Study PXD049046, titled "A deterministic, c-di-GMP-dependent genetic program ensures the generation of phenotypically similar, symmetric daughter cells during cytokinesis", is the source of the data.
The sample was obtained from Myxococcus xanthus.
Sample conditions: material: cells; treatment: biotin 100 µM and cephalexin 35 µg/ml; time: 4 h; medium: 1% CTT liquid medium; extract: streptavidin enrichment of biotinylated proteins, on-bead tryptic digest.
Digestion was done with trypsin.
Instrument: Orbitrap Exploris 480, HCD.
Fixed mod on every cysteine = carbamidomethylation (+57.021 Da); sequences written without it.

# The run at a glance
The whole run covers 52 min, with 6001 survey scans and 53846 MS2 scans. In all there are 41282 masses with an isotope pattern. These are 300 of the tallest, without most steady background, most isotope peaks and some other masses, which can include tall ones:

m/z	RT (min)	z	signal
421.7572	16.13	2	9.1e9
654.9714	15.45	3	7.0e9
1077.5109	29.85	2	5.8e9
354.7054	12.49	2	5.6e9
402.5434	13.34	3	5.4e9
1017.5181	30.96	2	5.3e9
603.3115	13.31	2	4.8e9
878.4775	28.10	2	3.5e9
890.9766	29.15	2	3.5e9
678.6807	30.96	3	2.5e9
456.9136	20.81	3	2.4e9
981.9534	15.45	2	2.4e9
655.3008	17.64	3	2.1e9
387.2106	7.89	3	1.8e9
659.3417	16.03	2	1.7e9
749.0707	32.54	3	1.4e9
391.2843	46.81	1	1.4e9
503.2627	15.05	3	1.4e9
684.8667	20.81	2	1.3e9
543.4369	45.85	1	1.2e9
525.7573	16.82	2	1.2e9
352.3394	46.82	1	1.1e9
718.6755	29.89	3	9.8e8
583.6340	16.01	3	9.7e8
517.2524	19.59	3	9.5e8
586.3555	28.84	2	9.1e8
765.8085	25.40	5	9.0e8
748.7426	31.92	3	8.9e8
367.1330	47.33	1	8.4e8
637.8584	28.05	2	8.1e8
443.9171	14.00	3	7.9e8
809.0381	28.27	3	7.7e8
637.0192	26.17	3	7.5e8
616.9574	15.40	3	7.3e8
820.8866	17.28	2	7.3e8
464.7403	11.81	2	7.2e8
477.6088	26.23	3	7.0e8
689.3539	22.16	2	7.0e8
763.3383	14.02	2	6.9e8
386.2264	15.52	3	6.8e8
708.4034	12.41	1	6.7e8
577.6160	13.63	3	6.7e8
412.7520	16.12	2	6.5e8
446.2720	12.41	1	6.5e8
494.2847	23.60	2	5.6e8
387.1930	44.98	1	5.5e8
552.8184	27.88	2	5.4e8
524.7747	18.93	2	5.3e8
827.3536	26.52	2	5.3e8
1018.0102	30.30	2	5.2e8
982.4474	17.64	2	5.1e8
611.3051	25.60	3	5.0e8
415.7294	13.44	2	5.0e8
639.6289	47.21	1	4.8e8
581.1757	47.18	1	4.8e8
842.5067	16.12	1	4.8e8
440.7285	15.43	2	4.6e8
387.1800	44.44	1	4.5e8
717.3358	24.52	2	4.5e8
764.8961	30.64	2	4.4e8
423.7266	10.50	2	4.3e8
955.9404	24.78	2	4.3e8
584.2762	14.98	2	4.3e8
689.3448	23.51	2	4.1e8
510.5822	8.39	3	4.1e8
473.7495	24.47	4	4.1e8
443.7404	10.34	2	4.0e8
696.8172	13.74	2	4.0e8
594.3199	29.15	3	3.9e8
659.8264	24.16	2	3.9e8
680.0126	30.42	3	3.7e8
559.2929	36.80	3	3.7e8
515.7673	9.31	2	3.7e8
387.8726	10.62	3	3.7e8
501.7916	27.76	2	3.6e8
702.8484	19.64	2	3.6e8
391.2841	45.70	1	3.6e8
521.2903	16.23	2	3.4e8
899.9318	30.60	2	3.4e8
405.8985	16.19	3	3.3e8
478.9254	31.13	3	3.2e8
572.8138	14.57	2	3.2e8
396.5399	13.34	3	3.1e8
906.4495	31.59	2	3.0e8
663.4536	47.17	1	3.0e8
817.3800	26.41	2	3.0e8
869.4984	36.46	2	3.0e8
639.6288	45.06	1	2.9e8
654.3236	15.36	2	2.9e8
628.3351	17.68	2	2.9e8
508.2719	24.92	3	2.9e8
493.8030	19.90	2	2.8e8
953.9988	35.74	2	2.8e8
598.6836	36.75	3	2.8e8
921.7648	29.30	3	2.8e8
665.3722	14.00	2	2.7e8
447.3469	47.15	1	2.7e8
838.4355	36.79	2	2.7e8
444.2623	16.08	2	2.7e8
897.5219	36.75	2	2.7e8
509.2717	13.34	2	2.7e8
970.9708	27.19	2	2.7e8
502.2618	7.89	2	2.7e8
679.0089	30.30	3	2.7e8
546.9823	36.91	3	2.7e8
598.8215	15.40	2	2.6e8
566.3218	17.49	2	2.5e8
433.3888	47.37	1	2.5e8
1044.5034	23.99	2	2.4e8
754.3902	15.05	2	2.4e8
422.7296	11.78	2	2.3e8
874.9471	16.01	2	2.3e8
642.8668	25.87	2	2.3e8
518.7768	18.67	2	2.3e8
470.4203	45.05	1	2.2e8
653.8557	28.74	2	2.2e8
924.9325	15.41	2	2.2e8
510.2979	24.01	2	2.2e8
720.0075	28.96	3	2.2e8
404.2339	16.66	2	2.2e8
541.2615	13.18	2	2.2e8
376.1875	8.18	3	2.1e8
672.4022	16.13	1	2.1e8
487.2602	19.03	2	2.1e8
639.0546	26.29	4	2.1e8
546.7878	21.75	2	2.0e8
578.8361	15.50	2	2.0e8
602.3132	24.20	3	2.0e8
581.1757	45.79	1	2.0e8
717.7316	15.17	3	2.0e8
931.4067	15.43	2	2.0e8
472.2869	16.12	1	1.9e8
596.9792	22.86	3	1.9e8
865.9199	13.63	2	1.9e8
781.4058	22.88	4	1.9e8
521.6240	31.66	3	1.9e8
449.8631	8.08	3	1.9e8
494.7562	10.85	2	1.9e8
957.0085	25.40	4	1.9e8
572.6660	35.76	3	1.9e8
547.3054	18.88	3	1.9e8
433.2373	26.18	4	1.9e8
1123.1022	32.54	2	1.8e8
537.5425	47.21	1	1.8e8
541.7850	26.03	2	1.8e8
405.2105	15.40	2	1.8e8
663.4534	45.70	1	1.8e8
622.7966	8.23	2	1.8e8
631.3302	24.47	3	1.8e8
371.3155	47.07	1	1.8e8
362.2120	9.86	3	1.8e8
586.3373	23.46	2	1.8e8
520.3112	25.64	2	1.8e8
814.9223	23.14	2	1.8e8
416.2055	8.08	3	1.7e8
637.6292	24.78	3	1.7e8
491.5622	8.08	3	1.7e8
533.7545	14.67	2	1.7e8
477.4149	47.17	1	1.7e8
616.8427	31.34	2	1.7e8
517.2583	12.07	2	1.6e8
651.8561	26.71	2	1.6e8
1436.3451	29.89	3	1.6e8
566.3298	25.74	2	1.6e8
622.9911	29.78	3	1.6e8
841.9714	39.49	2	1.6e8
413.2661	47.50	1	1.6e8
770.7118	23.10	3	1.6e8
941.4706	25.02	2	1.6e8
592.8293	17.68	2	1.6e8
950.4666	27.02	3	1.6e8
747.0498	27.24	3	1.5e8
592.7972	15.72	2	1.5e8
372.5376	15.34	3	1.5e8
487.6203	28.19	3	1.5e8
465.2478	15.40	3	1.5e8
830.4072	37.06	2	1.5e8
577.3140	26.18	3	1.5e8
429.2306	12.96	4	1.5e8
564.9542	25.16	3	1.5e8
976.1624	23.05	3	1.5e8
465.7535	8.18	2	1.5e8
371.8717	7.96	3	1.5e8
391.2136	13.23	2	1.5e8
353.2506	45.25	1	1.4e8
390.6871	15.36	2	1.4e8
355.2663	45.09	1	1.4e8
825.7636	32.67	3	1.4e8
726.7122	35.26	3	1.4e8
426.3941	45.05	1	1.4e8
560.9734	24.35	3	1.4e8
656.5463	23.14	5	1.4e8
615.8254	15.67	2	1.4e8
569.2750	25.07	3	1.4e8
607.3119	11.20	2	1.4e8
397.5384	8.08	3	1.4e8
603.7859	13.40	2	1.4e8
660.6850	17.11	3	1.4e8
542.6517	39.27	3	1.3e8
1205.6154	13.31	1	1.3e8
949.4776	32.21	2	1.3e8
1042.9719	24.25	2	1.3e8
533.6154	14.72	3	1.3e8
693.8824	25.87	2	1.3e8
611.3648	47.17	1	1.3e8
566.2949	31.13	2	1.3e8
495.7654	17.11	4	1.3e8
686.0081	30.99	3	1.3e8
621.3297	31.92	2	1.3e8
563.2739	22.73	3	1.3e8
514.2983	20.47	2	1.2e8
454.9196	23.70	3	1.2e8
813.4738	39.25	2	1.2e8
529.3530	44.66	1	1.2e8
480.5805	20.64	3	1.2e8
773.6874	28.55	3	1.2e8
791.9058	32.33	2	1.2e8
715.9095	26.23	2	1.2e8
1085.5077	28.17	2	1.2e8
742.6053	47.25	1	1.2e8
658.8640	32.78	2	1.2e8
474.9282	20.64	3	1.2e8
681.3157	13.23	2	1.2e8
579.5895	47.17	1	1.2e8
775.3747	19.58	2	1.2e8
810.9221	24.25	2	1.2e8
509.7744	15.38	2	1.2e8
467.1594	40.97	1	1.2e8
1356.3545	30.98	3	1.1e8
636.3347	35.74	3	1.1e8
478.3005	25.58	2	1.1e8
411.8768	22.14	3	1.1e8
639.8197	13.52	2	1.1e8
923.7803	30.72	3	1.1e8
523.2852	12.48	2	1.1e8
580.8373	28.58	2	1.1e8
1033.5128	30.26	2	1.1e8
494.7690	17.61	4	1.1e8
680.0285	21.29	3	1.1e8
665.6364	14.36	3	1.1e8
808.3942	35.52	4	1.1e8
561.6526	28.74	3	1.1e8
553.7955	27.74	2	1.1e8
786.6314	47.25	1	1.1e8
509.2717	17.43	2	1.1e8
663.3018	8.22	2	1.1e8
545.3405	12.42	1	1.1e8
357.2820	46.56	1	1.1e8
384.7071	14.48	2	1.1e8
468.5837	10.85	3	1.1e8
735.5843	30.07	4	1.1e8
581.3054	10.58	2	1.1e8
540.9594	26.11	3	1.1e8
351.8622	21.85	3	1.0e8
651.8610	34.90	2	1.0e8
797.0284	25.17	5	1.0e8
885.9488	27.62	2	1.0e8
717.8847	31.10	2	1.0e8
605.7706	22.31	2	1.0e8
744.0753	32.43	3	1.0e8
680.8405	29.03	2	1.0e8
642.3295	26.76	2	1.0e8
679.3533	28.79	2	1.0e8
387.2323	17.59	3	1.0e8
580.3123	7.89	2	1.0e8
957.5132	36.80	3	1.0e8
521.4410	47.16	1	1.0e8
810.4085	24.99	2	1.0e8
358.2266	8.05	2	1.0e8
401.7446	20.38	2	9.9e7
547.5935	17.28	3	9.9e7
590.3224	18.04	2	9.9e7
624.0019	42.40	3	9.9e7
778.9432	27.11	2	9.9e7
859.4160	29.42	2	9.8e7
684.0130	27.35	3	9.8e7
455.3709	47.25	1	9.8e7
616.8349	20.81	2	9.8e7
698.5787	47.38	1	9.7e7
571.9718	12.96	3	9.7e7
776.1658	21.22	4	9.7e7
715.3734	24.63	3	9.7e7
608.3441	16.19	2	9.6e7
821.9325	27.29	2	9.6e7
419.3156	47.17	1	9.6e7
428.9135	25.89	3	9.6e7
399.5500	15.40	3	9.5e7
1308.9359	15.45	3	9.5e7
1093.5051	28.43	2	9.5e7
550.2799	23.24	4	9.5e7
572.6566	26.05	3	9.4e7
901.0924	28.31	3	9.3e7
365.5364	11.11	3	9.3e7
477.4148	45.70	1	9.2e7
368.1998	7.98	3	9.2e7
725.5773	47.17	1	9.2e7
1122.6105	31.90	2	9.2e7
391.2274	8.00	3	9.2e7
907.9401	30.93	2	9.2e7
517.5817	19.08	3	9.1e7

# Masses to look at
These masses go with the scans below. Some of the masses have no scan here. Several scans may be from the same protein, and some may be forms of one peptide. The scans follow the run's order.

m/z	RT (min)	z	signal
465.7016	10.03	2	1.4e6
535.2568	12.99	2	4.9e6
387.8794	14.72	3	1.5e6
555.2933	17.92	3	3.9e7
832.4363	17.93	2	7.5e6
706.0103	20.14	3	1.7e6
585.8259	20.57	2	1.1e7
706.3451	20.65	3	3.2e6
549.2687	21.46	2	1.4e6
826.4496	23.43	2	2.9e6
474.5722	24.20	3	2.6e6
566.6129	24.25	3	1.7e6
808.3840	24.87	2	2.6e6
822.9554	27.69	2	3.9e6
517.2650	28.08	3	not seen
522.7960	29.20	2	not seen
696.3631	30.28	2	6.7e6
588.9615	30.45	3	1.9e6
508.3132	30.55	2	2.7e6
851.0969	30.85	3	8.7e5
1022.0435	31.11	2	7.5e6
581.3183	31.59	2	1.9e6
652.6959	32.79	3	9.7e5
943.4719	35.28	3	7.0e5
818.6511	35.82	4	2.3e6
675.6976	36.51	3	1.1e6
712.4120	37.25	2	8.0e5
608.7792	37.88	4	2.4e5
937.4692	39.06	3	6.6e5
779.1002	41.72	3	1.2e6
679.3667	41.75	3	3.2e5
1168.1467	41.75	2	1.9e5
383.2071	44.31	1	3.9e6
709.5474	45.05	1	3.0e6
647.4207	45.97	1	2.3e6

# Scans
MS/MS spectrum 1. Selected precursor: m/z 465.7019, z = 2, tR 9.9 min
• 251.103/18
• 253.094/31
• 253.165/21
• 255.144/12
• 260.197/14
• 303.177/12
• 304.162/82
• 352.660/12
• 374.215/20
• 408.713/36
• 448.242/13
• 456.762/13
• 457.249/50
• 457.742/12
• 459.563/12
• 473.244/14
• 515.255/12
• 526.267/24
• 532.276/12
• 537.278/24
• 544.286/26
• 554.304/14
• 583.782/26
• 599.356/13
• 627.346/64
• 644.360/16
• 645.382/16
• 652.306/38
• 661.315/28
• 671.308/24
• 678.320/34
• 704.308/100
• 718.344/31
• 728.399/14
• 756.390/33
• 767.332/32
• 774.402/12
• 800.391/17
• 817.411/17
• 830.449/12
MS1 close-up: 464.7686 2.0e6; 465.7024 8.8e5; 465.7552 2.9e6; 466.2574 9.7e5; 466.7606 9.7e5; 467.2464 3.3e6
Possible identities: {"YDDYAAGR": "90%"}
Explained peaks: y6 = 652.306, y7 = 767.332, y5 = 537.278, y4 = 374.215, a2 = 251.103, y3 = 303.177

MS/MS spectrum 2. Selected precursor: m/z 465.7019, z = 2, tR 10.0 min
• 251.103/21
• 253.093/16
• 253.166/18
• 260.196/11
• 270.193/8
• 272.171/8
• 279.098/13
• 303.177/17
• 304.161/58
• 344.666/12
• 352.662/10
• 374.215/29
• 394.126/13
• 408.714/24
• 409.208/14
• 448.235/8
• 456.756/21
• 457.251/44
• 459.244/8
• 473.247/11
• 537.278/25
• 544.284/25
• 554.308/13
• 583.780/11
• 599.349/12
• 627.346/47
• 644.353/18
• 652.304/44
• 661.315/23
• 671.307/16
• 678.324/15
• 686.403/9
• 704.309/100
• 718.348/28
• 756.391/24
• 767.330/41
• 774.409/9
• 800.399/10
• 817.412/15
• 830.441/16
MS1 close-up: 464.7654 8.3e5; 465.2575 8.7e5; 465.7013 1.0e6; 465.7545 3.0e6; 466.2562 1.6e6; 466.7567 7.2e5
The same precursor as scan 1 and at about the same time. Shared peaks include that scan's y3, y4, y5, y6 and y7.
Possible identities: {"YDDYAAGR": "99%"}
Explained peaks: y6 = 652.304, y7 = 767.330, y4 = 374.215, y5 = 537.278, a2 = 251.103, y3 = 303.177, b3 = 394.126, b2 = 279.098

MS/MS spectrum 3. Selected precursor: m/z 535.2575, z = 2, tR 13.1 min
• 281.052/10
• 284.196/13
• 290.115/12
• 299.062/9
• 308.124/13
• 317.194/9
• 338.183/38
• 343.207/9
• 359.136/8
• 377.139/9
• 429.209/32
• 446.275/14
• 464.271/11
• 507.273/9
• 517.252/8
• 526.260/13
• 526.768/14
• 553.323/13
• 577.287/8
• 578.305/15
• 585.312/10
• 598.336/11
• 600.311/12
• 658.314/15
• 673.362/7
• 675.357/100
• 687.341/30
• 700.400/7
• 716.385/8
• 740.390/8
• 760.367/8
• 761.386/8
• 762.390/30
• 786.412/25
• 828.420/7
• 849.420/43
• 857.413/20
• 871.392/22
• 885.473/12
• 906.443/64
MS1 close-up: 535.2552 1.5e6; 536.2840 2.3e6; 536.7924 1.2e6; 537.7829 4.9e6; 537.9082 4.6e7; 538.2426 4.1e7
Possible identities: {"YGSSPNFAAR": "99%"}
Explained peaks: y6 = 675.357, y9 = 906.443, y8 = 849.420, y6²⁺ = 338.183, y7 = 762.390, y5 = 578.305, b3 = 308.124, b3-H2O = 290.115, y3 = 317.194

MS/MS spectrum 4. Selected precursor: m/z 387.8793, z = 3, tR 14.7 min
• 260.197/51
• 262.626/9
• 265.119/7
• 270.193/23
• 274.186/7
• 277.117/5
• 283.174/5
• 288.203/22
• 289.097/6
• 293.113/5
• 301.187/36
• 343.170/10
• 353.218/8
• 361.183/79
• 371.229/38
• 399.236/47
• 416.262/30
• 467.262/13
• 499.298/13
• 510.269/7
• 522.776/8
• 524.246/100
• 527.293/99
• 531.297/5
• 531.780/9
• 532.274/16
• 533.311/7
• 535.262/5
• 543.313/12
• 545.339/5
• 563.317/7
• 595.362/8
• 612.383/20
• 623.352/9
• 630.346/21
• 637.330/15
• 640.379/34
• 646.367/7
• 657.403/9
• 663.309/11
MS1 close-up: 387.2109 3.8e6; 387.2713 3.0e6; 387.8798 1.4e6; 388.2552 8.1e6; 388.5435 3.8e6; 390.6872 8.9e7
Possible identities: {"VEFEVTRGPK": "90%"}
Explained peaks: y3 = 301.187, y6-NH3 = 640.379, y8²⁺ = 467.262, y9²⁺ = 531.780, y6 = 657.403, y9-H2O²⁺ = 522.776, y3-H2O = 283.174
Likely co-fragmented peptide: RLEQLYEGR, charge 3, m/z 388.54; its peaks: b2 = 270.193, y3 = 361.183, b3 = 399.236, y4 = 524.246, b4 = 527.293, y5 = 637.330

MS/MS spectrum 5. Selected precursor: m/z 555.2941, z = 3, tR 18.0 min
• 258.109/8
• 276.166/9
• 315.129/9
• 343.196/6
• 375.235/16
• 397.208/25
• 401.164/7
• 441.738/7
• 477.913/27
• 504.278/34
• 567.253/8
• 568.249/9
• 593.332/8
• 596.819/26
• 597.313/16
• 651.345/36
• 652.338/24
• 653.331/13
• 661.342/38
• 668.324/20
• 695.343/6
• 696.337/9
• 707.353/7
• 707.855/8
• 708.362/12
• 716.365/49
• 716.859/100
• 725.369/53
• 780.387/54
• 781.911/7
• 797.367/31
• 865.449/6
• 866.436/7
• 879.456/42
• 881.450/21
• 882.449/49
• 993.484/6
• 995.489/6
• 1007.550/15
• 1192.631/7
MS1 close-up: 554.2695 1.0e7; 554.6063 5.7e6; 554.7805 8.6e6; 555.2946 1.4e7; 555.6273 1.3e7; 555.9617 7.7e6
Possible identities: {"TLQEGQKVEFEVTR": "99%"}
Explained peaks: y12-NH3²⁺ = 716.859, y6 = 780.387, y12²⁺ = 725.369, y12-H2O²⁺ = 716.365, y7 = 879.456, y11²⁺ = 661.342, y5 = 651.345, y4 = 504.278, y10²⁺ = 596.819, y11-H2O²⁺ = 652.338, y3 = 375.235, y8 = 1007.550, internal-QEG = 315.129, y2 = 276.166, internal-QE = 258.109, y13²⁺ = 781.911, y10 = 1192.631, b3 = 343.196
Likely co-fragmented peptide: EAAEPAVEPVP, charge 2, m/z 554.78; its peaks: b4 = 401.164, b7 = 668.324, b8 = 797.367, b10 = 993.484

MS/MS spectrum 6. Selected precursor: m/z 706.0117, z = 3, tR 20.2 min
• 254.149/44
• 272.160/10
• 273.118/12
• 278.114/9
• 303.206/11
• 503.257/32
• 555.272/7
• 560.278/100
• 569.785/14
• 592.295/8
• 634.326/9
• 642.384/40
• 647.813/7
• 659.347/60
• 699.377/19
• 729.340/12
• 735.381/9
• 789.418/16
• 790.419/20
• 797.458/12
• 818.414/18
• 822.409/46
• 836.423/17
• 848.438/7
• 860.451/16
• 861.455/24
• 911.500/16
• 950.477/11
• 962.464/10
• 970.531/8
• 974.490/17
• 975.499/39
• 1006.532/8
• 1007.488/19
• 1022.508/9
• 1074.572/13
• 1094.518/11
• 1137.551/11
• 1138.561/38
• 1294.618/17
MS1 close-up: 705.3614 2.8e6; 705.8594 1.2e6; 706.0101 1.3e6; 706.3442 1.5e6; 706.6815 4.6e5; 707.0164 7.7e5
Possible identities: {"VYFQEPGFTPGAVEELWF": "40%", "other": "60%"}
Explained peaks: y6 = 822.409, b12 = 1294.618, y8 = 950.477

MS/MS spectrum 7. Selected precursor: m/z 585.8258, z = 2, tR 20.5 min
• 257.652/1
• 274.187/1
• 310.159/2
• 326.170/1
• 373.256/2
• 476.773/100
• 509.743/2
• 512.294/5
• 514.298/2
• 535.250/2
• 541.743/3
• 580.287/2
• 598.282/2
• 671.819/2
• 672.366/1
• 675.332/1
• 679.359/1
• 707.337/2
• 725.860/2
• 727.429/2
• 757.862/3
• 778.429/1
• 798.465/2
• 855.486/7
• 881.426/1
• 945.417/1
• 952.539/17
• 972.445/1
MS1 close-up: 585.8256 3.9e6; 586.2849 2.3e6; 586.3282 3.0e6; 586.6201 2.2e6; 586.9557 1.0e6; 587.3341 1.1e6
Possible identities: {"FAPGAK[Biotin]VVR": "90%"}
Explained peaks: y7²⁺ = 476.773, y7 = 952.539, y6 = 855.486, y8²⁺ = 512.294, internal-PGAK[Biotin] = 580.287, y4 = 727.429, y5 = 798.465, y3 = 373.256, internal-PGAK[Biotin]V = 679.359, internal-PGAK[Biotin]VV = 778.429, y2 = 274.187

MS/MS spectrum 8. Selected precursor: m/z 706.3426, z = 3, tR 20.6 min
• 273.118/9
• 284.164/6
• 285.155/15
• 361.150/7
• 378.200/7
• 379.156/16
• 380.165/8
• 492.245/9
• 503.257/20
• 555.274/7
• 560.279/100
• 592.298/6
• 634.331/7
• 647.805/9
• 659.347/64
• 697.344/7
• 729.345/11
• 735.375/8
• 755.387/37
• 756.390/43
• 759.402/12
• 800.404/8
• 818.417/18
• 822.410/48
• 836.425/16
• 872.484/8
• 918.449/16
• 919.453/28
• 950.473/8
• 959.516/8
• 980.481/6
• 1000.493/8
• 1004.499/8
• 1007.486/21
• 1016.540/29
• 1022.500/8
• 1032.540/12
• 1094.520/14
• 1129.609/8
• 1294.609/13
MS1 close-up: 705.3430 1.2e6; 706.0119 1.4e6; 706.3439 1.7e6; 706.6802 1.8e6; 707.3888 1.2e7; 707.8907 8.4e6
Possible identities: {"VYFQEPGFTPGAVEELWF via the M+1 peak": "60%", "other": "40%"}
Explained peaks: y6 = 822.410, b12 = 1294.609, y8 = 950.473

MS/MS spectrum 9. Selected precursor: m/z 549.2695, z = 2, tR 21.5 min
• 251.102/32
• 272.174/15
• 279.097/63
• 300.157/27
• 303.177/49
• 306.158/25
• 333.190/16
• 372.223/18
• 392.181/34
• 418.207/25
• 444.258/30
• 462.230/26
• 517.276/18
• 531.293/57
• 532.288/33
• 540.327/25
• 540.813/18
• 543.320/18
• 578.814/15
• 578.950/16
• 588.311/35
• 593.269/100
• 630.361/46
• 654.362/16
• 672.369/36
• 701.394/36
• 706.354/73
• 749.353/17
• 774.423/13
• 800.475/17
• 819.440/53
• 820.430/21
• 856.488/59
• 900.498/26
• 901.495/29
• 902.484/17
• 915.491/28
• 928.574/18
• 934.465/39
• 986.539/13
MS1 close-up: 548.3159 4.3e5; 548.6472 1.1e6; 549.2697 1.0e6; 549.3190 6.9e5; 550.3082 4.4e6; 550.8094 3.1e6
Possible identities: {"YDLLMESAR": "99%"}
Explained peaks: y5 = 593.269, y6 = 706.354, b2 = 279.097, y7 = 819.440, y8 = 934.465, b3 = 392.181, a2 = 251.102, y4 = 462.230, y3 = 333.190

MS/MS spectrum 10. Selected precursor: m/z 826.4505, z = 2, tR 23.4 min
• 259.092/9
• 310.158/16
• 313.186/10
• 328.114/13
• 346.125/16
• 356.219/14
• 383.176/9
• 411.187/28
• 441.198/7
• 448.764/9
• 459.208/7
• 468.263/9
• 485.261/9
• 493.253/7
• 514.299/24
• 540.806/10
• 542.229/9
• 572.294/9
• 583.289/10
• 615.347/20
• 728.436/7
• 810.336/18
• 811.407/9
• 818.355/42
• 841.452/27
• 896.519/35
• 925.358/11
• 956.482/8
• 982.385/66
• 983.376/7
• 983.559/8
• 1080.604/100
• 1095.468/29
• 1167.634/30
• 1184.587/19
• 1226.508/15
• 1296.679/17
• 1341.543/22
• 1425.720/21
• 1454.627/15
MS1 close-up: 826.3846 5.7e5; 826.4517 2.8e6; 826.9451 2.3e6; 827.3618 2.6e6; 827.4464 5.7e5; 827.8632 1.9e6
Possible identities: {"LIEESPSPALTPELR": "99%"}
Explained peaks: y10 = 1080.604, y8 = 896.519, y11 = 1167.634, y4 = 514.299, y13 = 1425.720, y5 = 615.347, y12 = 1296.679, internal-EES = 346.125, b3 = 356.219, internal-EES-H2O = 328.114, y10²⁺ = 540.806, y8²⁺ = 448.764, internal-EE = 259.092, b5 = 572.294, b4 = 485.261, y9 = 983.559, y6 = 728.436, internal-IEES = 459.208

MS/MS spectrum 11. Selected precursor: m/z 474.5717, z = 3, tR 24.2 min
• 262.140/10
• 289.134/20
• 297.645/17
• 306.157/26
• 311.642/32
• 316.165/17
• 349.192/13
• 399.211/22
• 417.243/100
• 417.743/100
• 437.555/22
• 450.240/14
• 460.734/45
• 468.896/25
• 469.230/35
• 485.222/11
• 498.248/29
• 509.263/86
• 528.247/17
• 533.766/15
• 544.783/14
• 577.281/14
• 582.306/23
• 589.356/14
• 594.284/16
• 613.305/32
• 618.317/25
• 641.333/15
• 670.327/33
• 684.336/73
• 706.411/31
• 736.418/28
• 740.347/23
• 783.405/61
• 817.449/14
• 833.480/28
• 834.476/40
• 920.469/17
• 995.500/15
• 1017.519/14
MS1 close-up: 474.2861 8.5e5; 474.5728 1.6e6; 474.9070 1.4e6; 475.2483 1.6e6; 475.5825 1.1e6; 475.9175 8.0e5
Possible identities: {"WFAPHVAYTMAK": "99%"}
Explained peaks: y9²⁺ = 509.263, y6 = 684.336, y7 = 783.405, y8²⁺ = 460.734, precursor-NH3³⁺ iso1 = 469.230, y5 = 613.305, a2 = 306.157, y11²⁺ = 618.317, precursor-NH3³⁺ = 468.896, y8 = 920.469, internal-FAP = 316.165, y10²⁺ = 544.783, y4 = 450.240, y9 = 1017.519, y3 = 349.192

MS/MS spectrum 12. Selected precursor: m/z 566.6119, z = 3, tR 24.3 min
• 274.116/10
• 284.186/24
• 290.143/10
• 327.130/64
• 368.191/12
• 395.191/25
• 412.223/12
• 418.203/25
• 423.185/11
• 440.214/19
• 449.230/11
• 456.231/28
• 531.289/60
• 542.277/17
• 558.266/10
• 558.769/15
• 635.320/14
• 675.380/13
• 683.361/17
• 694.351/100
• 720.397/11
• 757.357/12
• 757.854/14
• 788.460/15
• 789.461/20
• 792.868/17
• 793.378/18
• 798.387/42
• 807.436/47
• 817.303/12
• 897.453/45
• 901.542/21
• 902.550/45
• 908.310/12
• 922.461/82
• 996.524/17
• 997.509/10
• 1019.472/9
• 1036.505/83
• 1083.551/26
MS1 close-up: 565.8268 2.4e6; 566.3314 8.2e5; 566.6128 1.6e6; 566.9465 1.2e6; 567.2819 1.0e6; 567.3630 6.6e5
Possible identities: {"IAEDWSVVDNISHGR": "99%"}
Explained peaks: y8 = 897.453, y7 = 798.387, y4 = 456.231, y10 = 1083.551, y6 = 683.361, y14²⁺ = 792.868, y9 = 996.524, y10²⁺ = 542.277, y13²⁺ iso1 = 757.854, y11²⁺ = 635.320, y13²⁺ = 757.357, y8²⁺ = 449.230

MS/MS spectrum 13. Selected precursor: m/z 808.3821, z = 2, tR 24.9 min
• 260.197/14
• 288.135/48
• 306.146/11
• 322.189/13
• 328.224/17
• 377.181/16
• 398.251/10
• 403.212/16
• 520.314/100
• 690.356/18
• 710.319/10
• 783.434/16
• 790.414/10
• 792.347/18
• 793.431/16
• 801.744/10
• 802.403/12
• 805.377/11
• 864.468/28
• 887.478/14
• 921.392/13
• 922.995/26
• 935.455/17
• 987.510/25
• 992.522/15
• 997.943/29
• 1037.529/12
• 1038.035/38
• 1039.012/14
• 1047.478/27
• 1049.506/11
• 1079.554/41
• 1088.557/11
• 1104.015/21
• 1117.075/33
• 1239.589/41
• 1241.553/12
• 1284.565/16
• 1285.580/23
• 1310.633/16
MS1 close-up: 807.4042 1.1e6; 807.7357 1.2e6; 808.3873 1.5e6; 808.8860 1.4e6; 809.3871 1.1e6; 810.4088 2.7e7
Possible identities: {"GTFACSQACIPYLK": "99%"}
Explained peaks: y4 = 520.314, b3-H2O = 288.135, y10 = 1239.589, y9 = 1079.554, y7 = 864.468, y6 = 793.431, b4 = 377.181, y11 = 1310.633, y8 = 992.522, y2 = 260.197, b3 = 306.146

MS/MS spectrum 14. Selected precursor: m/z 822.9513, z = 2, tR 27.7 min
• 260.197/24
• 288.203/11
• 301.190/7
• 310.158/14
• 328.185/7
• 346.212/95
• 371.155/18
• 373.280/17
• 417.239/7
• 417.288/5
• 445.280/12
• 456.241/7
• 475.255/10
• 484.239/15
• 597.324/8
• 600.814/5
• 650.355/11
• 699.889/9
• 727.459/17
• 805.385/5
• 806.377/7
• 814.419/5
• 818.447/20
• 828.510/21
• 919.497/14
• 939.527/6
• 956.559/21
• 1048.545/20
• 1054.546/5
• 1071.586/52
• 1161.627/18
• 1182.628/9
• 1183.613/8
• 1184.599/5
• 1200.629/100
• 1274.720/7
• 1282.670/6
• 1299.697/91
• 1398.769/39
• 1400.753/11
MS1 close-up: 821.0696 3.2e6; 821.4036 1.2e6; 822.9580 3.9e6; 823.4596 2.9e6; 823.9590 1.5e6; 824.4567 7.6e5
Possible identities: {"VFVVEDQTK[Biotin]ILK": "90%"}
Explained peaks: y8 = 1200.629, b3 = 346.212, y9 = 1299.697, y7 = 1071.586, y10 = 1398.769, y2 = 260.197, y6 = 956.559, y3 = 373.280, y4 = 727.459, b4 = 445.280, y9²⁺ = 650.355, internal-FVVE = 475.255, y10²⁺ = 699.889, y8-H2O = 1182.628, y8-NH3 = 1183.613, internal-VVE = 328.185, y6-NH3 = 939.527, y9-NH3 = 1282.670, y8²⁺ = 600.814, a4 = 417.288

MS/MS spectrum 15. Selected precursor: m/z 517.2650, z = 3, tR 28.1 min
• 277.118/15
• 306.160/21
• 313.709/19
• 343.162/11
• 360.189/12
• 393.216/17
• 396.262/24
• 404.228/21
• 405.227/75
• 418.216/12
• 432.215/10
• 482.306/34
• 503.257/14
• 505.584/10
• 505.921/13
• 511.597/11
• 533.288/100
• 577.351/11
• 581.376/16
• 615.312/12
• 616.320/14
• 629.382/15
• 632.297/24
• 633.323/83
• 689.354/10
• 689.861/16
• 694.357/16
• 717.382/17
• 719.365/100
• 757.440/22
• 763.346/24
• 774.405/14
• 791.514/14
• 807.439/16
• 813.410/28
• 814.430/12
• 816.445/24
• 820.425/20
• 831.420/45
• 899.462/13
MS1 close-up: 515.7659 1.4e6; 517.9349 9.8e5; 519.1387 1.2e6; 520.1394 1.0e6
Possible identities: {"KFELDPTWQVMR": "99%"}
Explained peaks: y5 = 719.365, y4 = 533.288, b5 = 633.323, y3 = 405.227, b7 = 831.420, b7-H2O = 813.410, y2 = 306.160, y6 = 820.425, internal-FE = 277.118, y7-H2O = 899.462, b5-H2O = 615.312, y5²⁺ = 360.189, precursor-NH3³⁺ = 511.597

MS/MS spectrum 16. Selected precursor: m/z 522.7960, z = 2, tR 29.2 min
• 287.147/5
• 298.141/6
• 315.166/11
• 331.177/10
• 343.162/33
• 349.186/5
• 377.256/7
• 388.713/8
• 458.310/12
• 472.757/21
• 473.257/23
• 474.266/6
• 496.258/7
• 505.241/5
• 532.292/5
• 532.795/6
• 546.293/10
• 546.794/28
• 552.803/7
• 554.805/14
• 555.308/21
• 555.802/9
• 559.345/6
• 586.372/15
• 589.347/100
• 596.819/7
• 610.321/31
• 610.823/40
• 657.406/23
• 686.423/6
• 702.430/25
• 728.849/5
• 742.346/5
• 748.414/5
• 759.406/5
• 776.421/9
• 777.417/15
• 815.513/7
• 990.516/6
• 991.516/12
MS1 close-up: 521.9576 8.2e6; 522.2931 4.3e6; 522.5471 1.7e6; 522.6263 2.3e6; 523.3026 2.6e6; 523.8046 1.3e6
Possible identities: {"DNLLPLGFR": "90%"}
Explained peaks: y5 = 589.347, b3 = 343.162, y6 = 702.430, a3 = 315.166, y7 = 815.513

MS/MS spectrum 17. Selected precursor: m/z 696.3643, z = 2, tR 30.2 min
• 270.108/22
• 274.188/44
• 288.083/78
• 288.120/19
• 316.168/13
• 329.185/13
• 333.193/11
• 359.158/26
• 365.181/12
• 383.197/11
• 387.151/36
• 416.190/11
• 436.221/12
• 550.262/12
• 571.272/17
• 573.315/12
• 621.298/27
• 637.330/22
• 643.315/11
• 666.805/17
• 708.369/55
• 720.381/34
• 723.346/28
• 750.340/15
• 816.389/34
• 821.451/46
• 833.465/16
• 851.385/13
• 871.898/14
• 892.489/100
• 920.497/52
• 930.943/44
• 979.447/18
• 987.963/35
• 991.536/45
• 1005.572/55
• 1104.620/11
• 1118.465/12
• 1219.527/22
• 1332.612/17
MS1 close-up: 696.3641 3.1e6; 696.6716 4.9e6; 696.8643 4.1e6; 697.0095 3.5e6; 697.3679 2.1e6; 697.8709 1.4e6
Possible identities: {"DATLASLFQAQAR": "99%"}
Explained peaks: y8 = 920.497, y9 = 991.536, y6 = 720.381, b3-H2O = 270.108, b3 = 288.120, y7 = 833.465, y5 = 573.315, b4-H2O = 383.197, y10 = 1104.620

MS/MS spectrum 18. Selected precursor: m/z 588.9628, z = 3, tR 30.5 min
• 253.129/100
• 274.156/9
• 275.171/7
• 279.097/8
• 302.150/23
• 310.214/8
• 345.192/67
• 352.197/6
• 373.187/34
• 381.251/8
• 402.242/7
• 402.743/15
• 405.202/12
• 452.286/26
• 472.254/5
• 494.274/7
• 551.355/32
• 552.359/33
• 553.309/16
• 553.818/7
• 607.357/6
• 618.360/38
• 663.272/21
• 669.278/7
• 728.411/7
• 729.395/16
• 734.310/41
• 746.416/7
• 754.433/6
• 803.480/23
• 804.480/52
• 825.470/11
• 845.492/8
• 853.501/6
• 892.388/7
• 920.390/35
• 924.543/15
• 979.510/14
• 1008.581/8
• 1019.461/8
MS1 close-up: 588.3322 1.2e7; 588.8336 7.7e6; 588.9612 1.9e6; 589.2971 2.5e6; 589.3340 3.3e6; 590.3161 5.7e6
Possible identities: {"REDFDAWVQPFVQK": "90%"}
Explained peaks: b6 = 734.310, y5 = 618.360, b7 = 920.390, a3 = 373.187, b5 = 663.272, y6-NH3 = 729.395, b8 = 1019.461, y7 = 845.492, y6 = 746.416, y2 = 275.171, a7 = 892.388, internal-VQPF = 472.254

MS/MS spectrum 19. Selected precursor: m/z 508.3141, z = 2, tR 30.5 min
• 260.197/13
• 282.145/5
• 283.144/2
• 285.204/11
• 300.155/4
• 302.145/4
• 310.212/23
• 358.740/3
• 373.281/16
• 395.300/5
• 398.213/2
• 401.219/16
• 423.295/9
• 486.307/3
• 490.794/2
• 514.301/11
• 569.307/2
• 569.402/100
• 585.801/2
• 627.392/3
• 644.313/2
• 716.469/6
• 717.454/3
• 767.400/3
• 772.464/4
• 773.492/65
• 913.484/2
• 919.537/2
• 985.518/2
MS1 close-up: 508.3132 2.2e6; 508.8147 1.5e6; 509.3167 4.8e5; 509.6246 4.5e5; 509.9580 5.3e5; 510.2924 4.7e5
Possible identities: {"EIGFPVILK": "99%"}
Explained peaks: y5 = 569.402, y7 = 773.492, internal-PVI = 310.212, y3 = 373.281, internal-GFPV = 401.219, y2 = 260.197, y5²⁺ = 285.204, internal-PVIL = 423.295, y6 = 716.469, b3-H2O = 282.145, b3 = 300.155, y6²⁺ = 358.740

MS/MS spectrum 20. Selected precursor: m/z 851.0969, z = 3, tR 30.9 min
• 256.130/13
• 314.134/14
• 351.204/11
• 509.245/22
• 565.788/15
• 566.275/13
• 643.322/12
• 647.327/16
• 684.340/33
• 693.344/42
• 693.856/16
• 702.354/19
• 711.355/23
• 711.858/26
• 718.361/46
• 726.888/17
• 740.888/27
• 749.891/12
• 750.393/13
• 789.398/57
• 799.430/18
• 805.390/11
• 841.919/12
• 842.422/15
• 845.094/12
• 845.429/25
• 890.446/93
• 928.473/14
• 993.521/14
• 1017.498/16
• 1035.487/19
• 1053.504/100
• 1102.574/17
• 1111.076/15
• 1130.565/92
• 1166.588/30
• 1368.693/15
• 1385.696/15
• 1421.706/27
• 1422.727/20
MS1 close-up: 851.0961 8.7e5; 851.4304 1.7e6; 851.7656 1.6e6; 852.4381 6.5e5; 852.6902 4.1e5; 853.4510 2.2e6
Possible identities: {"TTEPHPK[Biotin]LPGTIYTAAEEIEK": "40%", "other": "60%"}
Explained peaks: y9 = 1053.504, y8 = 890.446, b8 = 1130.565, y7 = 789.398, y6 = 718.361, b11²⁺ = 693.344, b11-H2O²⁺ = 684.340, y10 = 1166.588, y13 = 1421.706, b12-H2O²⁺ = 740.888, y13²⁺ iso1 = 711.858, precursor-NH3³⁺ = 845.429, y13²⁺ = 711.355, b7²⁺ = 509.245, y9-H2O = 1035.487, y13-H2O²⁺ = 702.354, internal-PHPK[Biotin]L = 799.430, a8 = 1102.574, b7 = 1017.498, y5 = 647.327, b8²⁺ = 565.788, b11 = 1385.696, y16²⁺ = 993.521, b3-H2O = 314.134, internal-PGT = 256.130, b12²⁺ iso1 = 750.393, precursor-H2O³⁺ = 845.094, b12²⁺ = 749.891

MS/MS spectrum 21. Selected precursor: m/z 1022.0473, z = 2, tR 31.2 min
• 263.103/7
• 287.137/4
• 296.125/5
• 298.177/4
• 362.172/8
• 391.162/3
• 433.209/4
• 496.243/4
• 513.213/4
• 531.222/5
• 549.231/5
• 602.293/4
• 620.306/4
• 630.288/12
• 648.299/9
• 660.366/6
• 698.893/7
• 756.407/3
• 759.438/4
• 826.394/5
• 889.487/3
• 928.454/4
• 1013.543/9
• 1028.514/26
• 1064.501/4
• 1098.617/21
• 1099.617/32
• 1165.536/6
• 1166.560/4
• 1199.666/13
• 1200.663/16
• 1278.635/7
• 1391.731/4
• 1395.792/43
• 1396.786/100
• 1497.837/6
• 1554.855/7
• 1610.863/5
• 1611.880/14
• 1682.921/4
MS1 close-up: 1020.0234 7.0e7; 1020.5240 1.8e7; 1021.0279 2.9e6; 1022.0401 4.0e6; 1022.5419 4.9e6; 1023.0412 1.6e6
Possible identities: {"FDVAGGTPVTPIEVSGEVLR": "90%"}
Explained peaks: y13 = 1395.792, y10 = 1098.617, y11 iso1 = 1200.663, y11 = 1199.666, b7-H2O = 630.288, b7 = 648.299, b3 = 362.172, b2 = 263.103, y6 = 660.366, a7 = 620.306, y7 = 759.438, internal-TPV = 298.177, internal-AGGT = 287.137, b4 = 433.209

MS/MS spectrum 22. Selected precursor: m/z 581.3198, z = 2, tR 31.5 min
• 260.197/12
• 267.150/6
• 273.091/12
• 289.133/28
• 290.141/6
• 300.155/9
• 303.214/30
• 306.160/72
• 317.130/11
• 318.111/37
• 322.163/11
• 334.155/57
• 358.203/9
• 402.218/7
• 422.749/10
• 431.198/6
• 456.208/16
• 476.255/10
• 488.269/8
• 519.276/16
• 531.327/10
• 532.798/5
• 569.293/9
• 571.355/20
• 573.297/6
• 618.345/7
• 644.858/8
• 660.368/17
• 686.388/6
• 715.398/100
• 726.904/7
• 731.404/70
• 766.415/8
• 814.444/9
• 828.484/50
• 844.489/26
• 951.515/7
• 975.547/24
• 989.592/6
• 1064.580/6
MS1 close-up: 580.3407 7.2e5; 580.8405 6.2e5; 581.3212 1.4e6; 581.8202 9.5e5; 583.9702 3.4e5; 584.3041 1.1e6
Possible identities: {"WFLPVSGDLK": "99%"}
Explained peaks: y7 = 715.398, a2 = 306.160, b2 = 334.155, y8 = 828.484, y9 = 975.547, y5 = 519.276, internal-PVSGD = 456.208, y2 = 260.197, internal-PVSGDL = 569.293, y7²⁺ = 358.203, y6 = 618.345

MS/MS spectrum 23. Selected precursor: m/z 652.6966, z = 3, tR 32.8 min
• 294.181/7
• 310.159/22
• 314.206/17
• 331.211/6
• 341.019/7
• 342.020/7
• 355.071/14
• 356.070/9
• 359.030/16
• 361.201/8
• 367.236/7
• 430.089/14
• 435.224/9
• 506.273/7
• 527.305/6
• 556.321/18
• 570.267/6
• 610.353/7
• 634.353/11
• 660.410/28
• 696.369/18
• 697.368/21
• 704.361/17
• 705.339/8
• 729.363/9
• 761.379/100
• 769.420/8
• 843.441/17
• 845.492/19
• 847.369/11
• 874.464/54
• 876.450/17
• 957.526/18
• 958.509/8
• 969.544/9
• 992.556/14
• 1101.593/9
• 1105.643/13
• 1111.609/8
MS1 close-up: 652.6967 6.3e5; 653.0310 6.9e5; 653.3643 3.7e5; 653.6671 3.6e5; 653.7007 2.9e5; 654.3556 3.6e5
Possible identities: {"TVIATAAVQNLLGGEETIR": "90%"}
Explained peaks: y7 = 761.379, y8 = 874.464, b3 = 314.206, y6 = 704.361, y10 = 1101.593, b10 = 969.544, b4-H2O = 367.236, b7-H2O = 610.353

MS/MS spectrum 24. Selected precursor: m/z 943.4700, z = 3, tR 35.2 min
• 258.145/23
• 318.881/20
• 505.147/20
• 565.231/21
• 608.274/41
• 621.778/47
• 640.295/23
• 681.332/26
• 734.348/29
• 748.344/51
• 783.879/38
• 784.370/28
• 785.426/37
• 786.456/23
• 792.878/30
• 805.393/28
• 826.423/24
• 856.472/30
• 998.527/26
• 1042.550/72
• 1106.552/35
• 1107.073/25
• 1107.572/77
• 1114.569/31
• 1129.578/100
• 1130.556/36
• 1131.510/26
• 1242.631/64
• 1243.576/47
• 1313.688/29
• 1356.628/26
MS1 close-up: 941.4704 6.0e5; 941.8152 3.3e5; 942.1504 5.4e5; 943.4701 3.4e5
Possible identities: {"LFENHPEM[Oxidation]DIIGTALSGEAALEEVPK via the M+2 peak": "85%", "other": "15%"}
Explained peaks: y11 = 1129.578, y10 = 1042.550, b13-H2O²⁺ = 748.344, b10²⁺ = 621.778, b14-H2O²⁺ = 783.879, y7 = 785.426, b14²⁺ = 792.878, y8 = 856.472, y13 = 1313.688, b14-NH3²⁺ = 784.370, internal-LSG = 258.145, b9²⁺ = 565.231

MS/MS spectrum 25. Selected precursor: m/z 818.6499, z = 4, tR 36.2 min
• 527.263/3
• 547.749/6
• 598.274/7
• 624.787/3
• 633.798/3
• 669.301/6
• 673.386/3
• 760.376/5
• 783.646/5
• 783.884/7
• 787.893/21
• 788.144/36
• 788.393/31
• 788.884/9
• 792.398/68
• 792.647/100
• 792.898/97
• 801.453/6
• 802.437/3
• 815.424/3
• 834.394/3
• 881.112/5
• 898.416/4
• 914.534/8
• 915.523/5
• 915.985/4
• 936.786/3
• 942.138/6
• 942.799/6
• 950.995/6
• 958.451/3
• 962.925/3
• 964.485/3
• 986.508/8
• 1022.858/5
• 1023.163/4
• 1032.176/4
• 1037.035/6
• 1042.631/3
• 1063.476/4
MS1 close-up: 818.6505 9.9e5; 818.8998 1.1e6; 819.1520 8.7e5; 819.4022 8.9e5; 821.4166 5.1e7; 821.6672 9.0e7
Possible identities: unidentified

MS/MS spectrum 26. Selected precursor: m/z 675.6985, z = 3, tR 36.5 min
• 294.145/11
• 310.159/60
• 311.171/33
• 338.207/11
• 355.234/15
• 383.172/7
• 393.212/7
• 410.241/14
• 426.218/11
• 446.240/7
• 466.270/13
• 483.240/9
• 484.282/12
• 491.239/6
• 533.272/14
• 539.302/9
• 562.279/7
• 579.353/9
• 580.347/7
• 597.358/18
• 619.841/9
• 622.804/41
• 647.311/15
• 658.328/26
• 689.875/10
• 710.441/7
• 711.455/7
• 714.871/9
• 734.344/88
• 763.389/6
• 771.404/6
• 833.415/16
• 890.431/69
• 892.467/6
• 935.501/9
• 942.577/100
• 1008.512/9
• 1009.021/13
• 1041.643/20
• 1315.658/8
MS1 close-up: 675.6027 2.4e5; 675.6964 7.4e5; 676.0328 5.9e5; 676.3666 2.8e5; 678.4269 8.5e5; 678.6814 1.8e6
Possible identities: {"EILQLIAK[Biotin]GVSNSEAAR": "90%"}
Explained peaks: y7 = 734.344, y9 = 890.431, y10²⁺ = 622.804, y11²⁺ = 658.328, b5 = 597.358, y8 = 833.415, y6 = 647.311, internal-ILQ = 355.234, y5 = 533.272, b4-H2O = 466.270, b4 = 484.282, b3-H2O = 338.207, internal-AK[Biotin] = 426.218, b5-H2O = 579.353, internal-IAK[Biotin] = 539.302, internal-AK[Biotin]G = 483.240, y12²⁺ = 714.871, y11 = 1315.658, b6 = 710.441, y4 = 446.240, y13²⁺ = 771.404

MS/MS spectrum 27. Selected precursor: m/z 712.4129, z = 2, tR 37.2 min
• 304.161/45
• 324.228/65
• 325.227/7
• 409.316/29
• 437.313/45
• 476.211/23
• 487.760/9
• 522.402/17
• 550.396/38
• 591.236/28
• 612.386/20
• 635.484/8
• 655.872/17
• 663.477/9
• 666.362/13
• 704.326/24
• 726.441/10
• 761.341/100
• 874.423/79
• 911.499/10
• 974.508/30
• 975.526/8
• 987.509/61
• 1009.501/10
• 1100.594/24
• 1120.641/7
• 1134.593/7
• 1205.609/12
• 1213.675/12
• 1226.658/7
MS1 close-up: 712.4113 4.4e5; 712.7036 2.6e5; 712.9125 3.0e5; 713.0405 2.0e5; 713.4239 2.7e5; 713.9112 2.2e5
Possible identities: unidentified

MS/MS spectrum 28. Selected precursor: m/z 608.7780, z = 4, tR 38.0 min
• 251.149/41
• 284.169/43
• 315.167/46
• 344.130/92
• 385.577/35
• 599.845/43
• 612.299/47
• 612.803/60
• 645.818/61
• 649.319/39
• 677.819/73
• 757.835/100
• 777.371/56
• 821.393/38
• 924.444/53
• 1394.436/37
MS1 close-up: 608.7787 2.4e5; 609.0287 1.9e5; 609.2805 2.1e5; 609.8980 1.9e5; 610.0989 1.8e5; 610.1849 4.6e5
Possible identities: {"NSLPMDFLCMGELFQNNHHK": "90%"}
Explained peaks: y12²⁺ = 757.835, internal-PMD = 344.130, y11²⁺ = 677.819, y10²⁺ iso1 = 612.803, y6 = 777.371, y7 = 924.444, y10²⁺ = 612.299, b3 = 315.167, y2 = 284.169, y5 = 649.319

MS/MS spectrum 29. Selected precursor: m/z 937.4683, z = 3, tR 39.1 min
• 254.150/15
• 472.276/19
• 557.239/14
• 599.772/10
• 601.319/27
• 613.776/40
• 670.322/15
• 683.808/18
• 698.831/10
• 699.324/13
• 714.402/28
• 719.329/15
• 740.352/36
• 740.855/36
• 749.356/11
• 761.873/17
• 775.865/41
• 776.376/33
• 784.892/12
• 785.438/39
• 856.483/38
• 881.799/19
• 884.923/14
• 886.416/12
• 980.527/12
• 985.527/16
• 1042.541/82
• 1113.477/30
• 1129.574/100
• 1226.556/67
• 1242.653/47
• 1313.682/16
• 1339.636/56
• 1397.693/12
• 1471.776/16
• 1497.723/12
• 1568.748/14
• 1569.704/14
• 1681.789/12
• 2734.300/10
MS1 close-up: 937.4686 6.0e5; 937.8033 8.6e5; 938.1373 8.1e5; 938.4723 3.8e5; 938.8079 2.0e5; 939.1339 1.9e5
Possible identities: {"LFENHPEMDIIGTALSGEAALEEVPK": "99%"}
Explained peaks: y11 = 1129.574, y10 = 1042.541, b10 = 1226.556, b11 = 1339.636, y12 = 1242.653, b14-H2O²⁺ = 775.865, b10²⁺ = 613.776, y7 = 785.438, y8 = 856.483, b13-NH3²⁺ = 740.855, b13-H2O²⁺ = 740.352, b14-NH3²⁺ = 776.376, b9 = 1113.477, y6 = 714.402, y5 = 601.319, y4 = 472.276, y15 = 1471.776, y9 = 985.527, y13 = 1313.682, b11²⁺ = 670.322, b9²⁺ = 557.239, b14 = 1568.748, b16²⁺ = 884.923, b13 = 1497.723, y14-NH3 = 1397.693, b13²⁺ = 749.356, b12²⁺ = 698.831

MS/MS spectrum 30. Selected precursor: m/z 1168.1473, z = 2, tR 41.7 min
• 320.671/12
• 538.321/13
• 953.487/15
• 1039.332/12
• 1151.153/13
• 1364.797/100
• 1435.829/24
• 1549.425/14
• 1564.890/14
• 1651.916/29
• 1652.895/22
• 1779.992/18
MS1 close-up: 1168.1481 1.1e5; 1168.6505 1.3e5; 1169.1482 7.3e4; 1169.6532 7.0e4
Possible identities: {"VLETLGASEAPAPALVAEVLAASR": "60%", "other": "40%"}
Explained peaks: y14 = 1364.797, y17 = 1651.916, y15 = 1435.829, y19 = 1779.992, b10-H2O = 953.487, y16 = 1564.890, b5-H2O = 538.321

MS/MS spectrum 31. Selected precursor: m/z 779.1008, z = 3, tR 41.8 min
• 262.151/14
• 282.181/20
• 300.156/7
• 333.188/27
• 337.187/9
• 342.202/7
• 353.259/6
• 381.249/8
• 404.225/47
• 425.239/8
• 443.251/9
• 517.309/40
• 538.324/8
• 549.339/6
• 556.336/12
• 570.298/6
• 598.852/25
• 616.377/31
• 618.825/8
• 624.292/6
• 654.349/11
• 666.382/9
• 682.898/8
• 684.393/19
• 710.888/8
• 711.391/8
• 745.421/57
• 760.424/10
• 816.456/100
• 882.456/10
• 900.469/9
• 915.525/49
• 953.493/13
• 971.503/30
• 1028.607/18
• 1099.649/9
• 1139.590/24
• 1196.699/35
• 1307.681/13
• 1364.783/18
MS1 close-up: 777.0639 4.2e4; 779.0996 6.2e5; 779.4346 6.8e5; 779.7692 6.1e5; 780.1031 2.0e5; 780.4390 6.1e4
Possible identities: {"VLETLGASEAPAPALVAEVLAASR": "99%"}
Explained peaks: y8 = 816.456, y7 = 745.421, y9 = 915.525, y4 = 404.225, y5 = 517.309, y12 = 1196.699, y6 = 616.377, b10 = 971.503, y3 = 333.188, y12²⁺ = 598.852, b12 = 1139.590, internal-PAL = 282.181, b7 = 684.393, y14 = 1364.783, y10 = 1028.607, y2 = 262.151, b14 = 1307.681, b10-H2O = 953.493, b5 = 556.336, b9-H2O = 882.456, b4 = 443.251, b7-H2O = 666.382, y11 = 1099.649, internal-APAP = 337.187, b9 = 900.469, internal-PALV = 381.249, b4-H2O = 425.239, b5-H2O = 538.324, y14²⁺ = 682.898, b3 = 342.202, internal-VAE = 300.156, internal-PAPALV = 549.339

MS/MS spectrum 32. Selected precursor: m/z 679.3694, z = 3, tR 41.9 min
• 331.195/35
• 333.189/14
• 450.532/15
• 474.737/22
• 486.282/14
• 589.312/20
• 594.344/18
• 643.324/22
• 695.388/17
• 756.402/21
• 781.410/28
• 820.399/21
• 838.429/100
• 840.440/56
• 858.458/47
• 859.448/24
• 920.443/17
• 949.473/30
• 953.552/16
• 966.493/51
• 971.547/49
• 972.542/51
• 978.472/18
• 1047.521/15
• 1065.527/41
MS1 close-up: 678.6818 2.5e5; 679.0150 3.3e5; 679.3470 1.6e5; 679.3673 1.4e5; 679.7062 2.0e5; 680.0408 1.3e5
Possible identities: {"VMHLLTYLVQGSSYLSPK": "90%"}
Explained peaks: y8 = 838.429, b7-H2O = 840.440, y9 = 966.493, b8 iso1 = 972.542, b8 = 971.547, b7 = 858.458, y3 = 331.195, y9-NH3 = 949.473, y7 = 781.410, y9-H2O²⁺ = 474.737, b5 = 594.344, b6 = 695.388, b8²⁺ = 486.282
Likely co-fragmented peptide: INTQWLLTSGTTEANAWK, charge 3, m/z 678.68; its peaks: y5 = 589.312, b5 = 643.324, b6 = 756.402, y8 = 920.443

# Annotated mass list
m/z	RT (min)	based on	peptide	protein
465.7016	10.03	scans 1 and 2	YDDYAAGR	Fatty acid desaturase family protein (Q1DFH6)
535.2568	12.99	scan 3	YGSSPNFAAR	Fatty acid desaturase family protein (Q1DFH6)
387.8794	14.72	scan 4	VEFEVTRGPK	cspD
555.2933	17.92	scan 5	TLQEGQKVEFEVTR	cspD
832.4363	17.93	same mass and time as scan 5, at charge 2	TLQEGQKVEFEVTR	cspD
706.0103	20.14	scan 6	VYFQEPGFTPGAVEELWF (only a guess)	Knr4/Smi1-like domain-containing protein (A0AAE6FY47), if the peptide is right
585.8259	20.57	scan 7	FAPGAK[Biotin]VVR	hscA
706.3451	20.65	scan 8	VYFQEPGFTPGAVEELWF via the M+1 peak (uncertain)	Knr4/Smi1-like domain-containing protein (A0AAE6FY47), if the peptide is right
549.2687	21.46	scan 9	YDLLMESAR	Non-ribosomal peptide synthetase (Q1D8L0)
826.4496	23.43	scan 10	LIEESPSPALTPELR	Biotin carboxylase (A0AAE6KUX6)
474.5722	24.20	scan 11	WFAPHVAYTMAK	Oxidoreductase, short chain dehydrogenase/reductase family (Q1CW00)
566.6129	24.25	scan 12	IAEDWSVVDNISHGR	Non-ribosomal peptide synthetase (Q1D8L0)
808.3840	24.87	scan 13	GTFACSQACIPYLK	Oxidoreductase, short chain dehydrogenase/reductase family (Q1CW00)
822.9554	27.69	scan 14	VFVVEDQTK[Biotin]ILK	DNA-binding response regulator, LuxR family (Q1D523)
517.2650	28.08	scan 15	KFELDPTWQVMR	Fatty acid desaturase family protein (Q1DFH6)
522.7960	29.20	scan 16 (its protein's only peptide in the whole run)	DNLLPLGFR	Non-haem dioxygenase N-terminal domain-containing protein (Q1CW03) (rests on one peptide)
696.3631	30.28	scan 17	DATLASLFQAQAR	Non-ribosomal peptide synthetase (Q1D8L0)
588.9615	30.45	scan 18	REDFDAWVQPFVQK	hscA
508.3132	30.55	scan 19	EIGFPVILK	Biotin carboxylase (A0AAE6KUX6)
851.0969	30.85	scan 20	TTEPHPK[Biotin]LPGTIYTAAEEIEK (only a guess)	Oxidoreductase, short chain dehydrogenase/reductase family (Q1CW00), if the peptide is right
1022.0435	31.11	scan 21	FDVAGGTPVTPIEVSGEVLR	hscA
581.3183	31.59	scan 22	WFLPVSGDLK	Polyketide cyclase (A0AAE6G413)
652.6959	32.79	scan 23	TVIATAAVQNLLGGEETIR	Oxidoreductase, short chain dehydrogenase/reductase family (Q1CW00)
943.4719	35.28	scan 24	LFENHPEM[Oxidation]DIIGTALSGEAALEEVPK via the M+2 peak	DNA-binding response regulator, LuxR family (Q1D523)
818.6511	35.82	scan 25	unknown	-
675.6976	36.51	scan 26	EILQLIAK[Biotin]GVSNSEAAR	DNA-binding response regulator, LuxR family (Q1D523)
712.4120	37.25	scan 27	unknown	-
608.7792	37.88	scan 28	NSLPMDFLCMGELFQNNHHK	Fatty acid desaturase family protein (Q1DFH6)
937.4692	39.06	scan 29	LFENHPEMDIIGTALSGEAALEEVPK	DNA-binding response regulator, LuxR family (Q1D523)
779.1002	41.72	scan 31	VLETLGASEAPAPALVAEVLAASR	hscA
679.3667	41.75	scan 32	VMHLLTYLVQGSSYLSPK	Fatty acid desaturase family protein (Q1DFH6)
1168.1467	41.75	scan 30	VLETLGASEAPAPALVAEVLAASR (uncertain)	hscA, if the peptide is right
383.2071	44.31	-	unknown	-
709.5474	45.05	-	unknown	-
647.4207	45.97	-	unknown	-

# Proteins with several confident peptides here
- Scans 1, 2, 3, 15, 28 and 32: 5 peptides of Fatty acid desaturase family protein (MXAN_0317, Q1DFH6). These scans cover residues 40-57, 96-103 and 189-230 of its 264 residues.
- Scans 4 and 5: 2 peptides of Cold-shock protein (cspD, Q9ZFK6). These scans cover residues 41-57 of its 67 residues.
- Scans 7, 18, 21 and 31: 4 peptides of Chaperone protein HscA homolog (hscA, Q1D2G2). These scans cover residues 106-134, 248-271 and 296-309 of its 615 residues. Scan 30 may belong here too.
- Scans 9, 12 and 17: 3 peptides of Non-ribosomal peptide synthetase (MXAN_2796, Q1D8L0). These scans cover residues 568-580, 818-826 and 884-898 of its 1555 residues.
- Scans 10 and 19: 2 peptides of Biotin carboxylase (BHS09_28855, A0AAE6KUX6). These scans cover residues 150-158 and 238-252 of its 461 residues.
- Scans 11, 13 and 23: 3 peptides of Oxidoreductase, short chain dehydrogenase/reductase family (MXAN_7310, Q1CW00). These scans cover residues 124-137, 157-168 and 196-214 of its 273 residues. Scan 20 may belong here too.
- Scans 14, 24, 26 and 29: 3 peptides of DNA-binding response regulator, LuxR family (MXAN_4072, Q1D523). These scans cover residues 19-30, 35-60 and 190-206 of its 246 residues.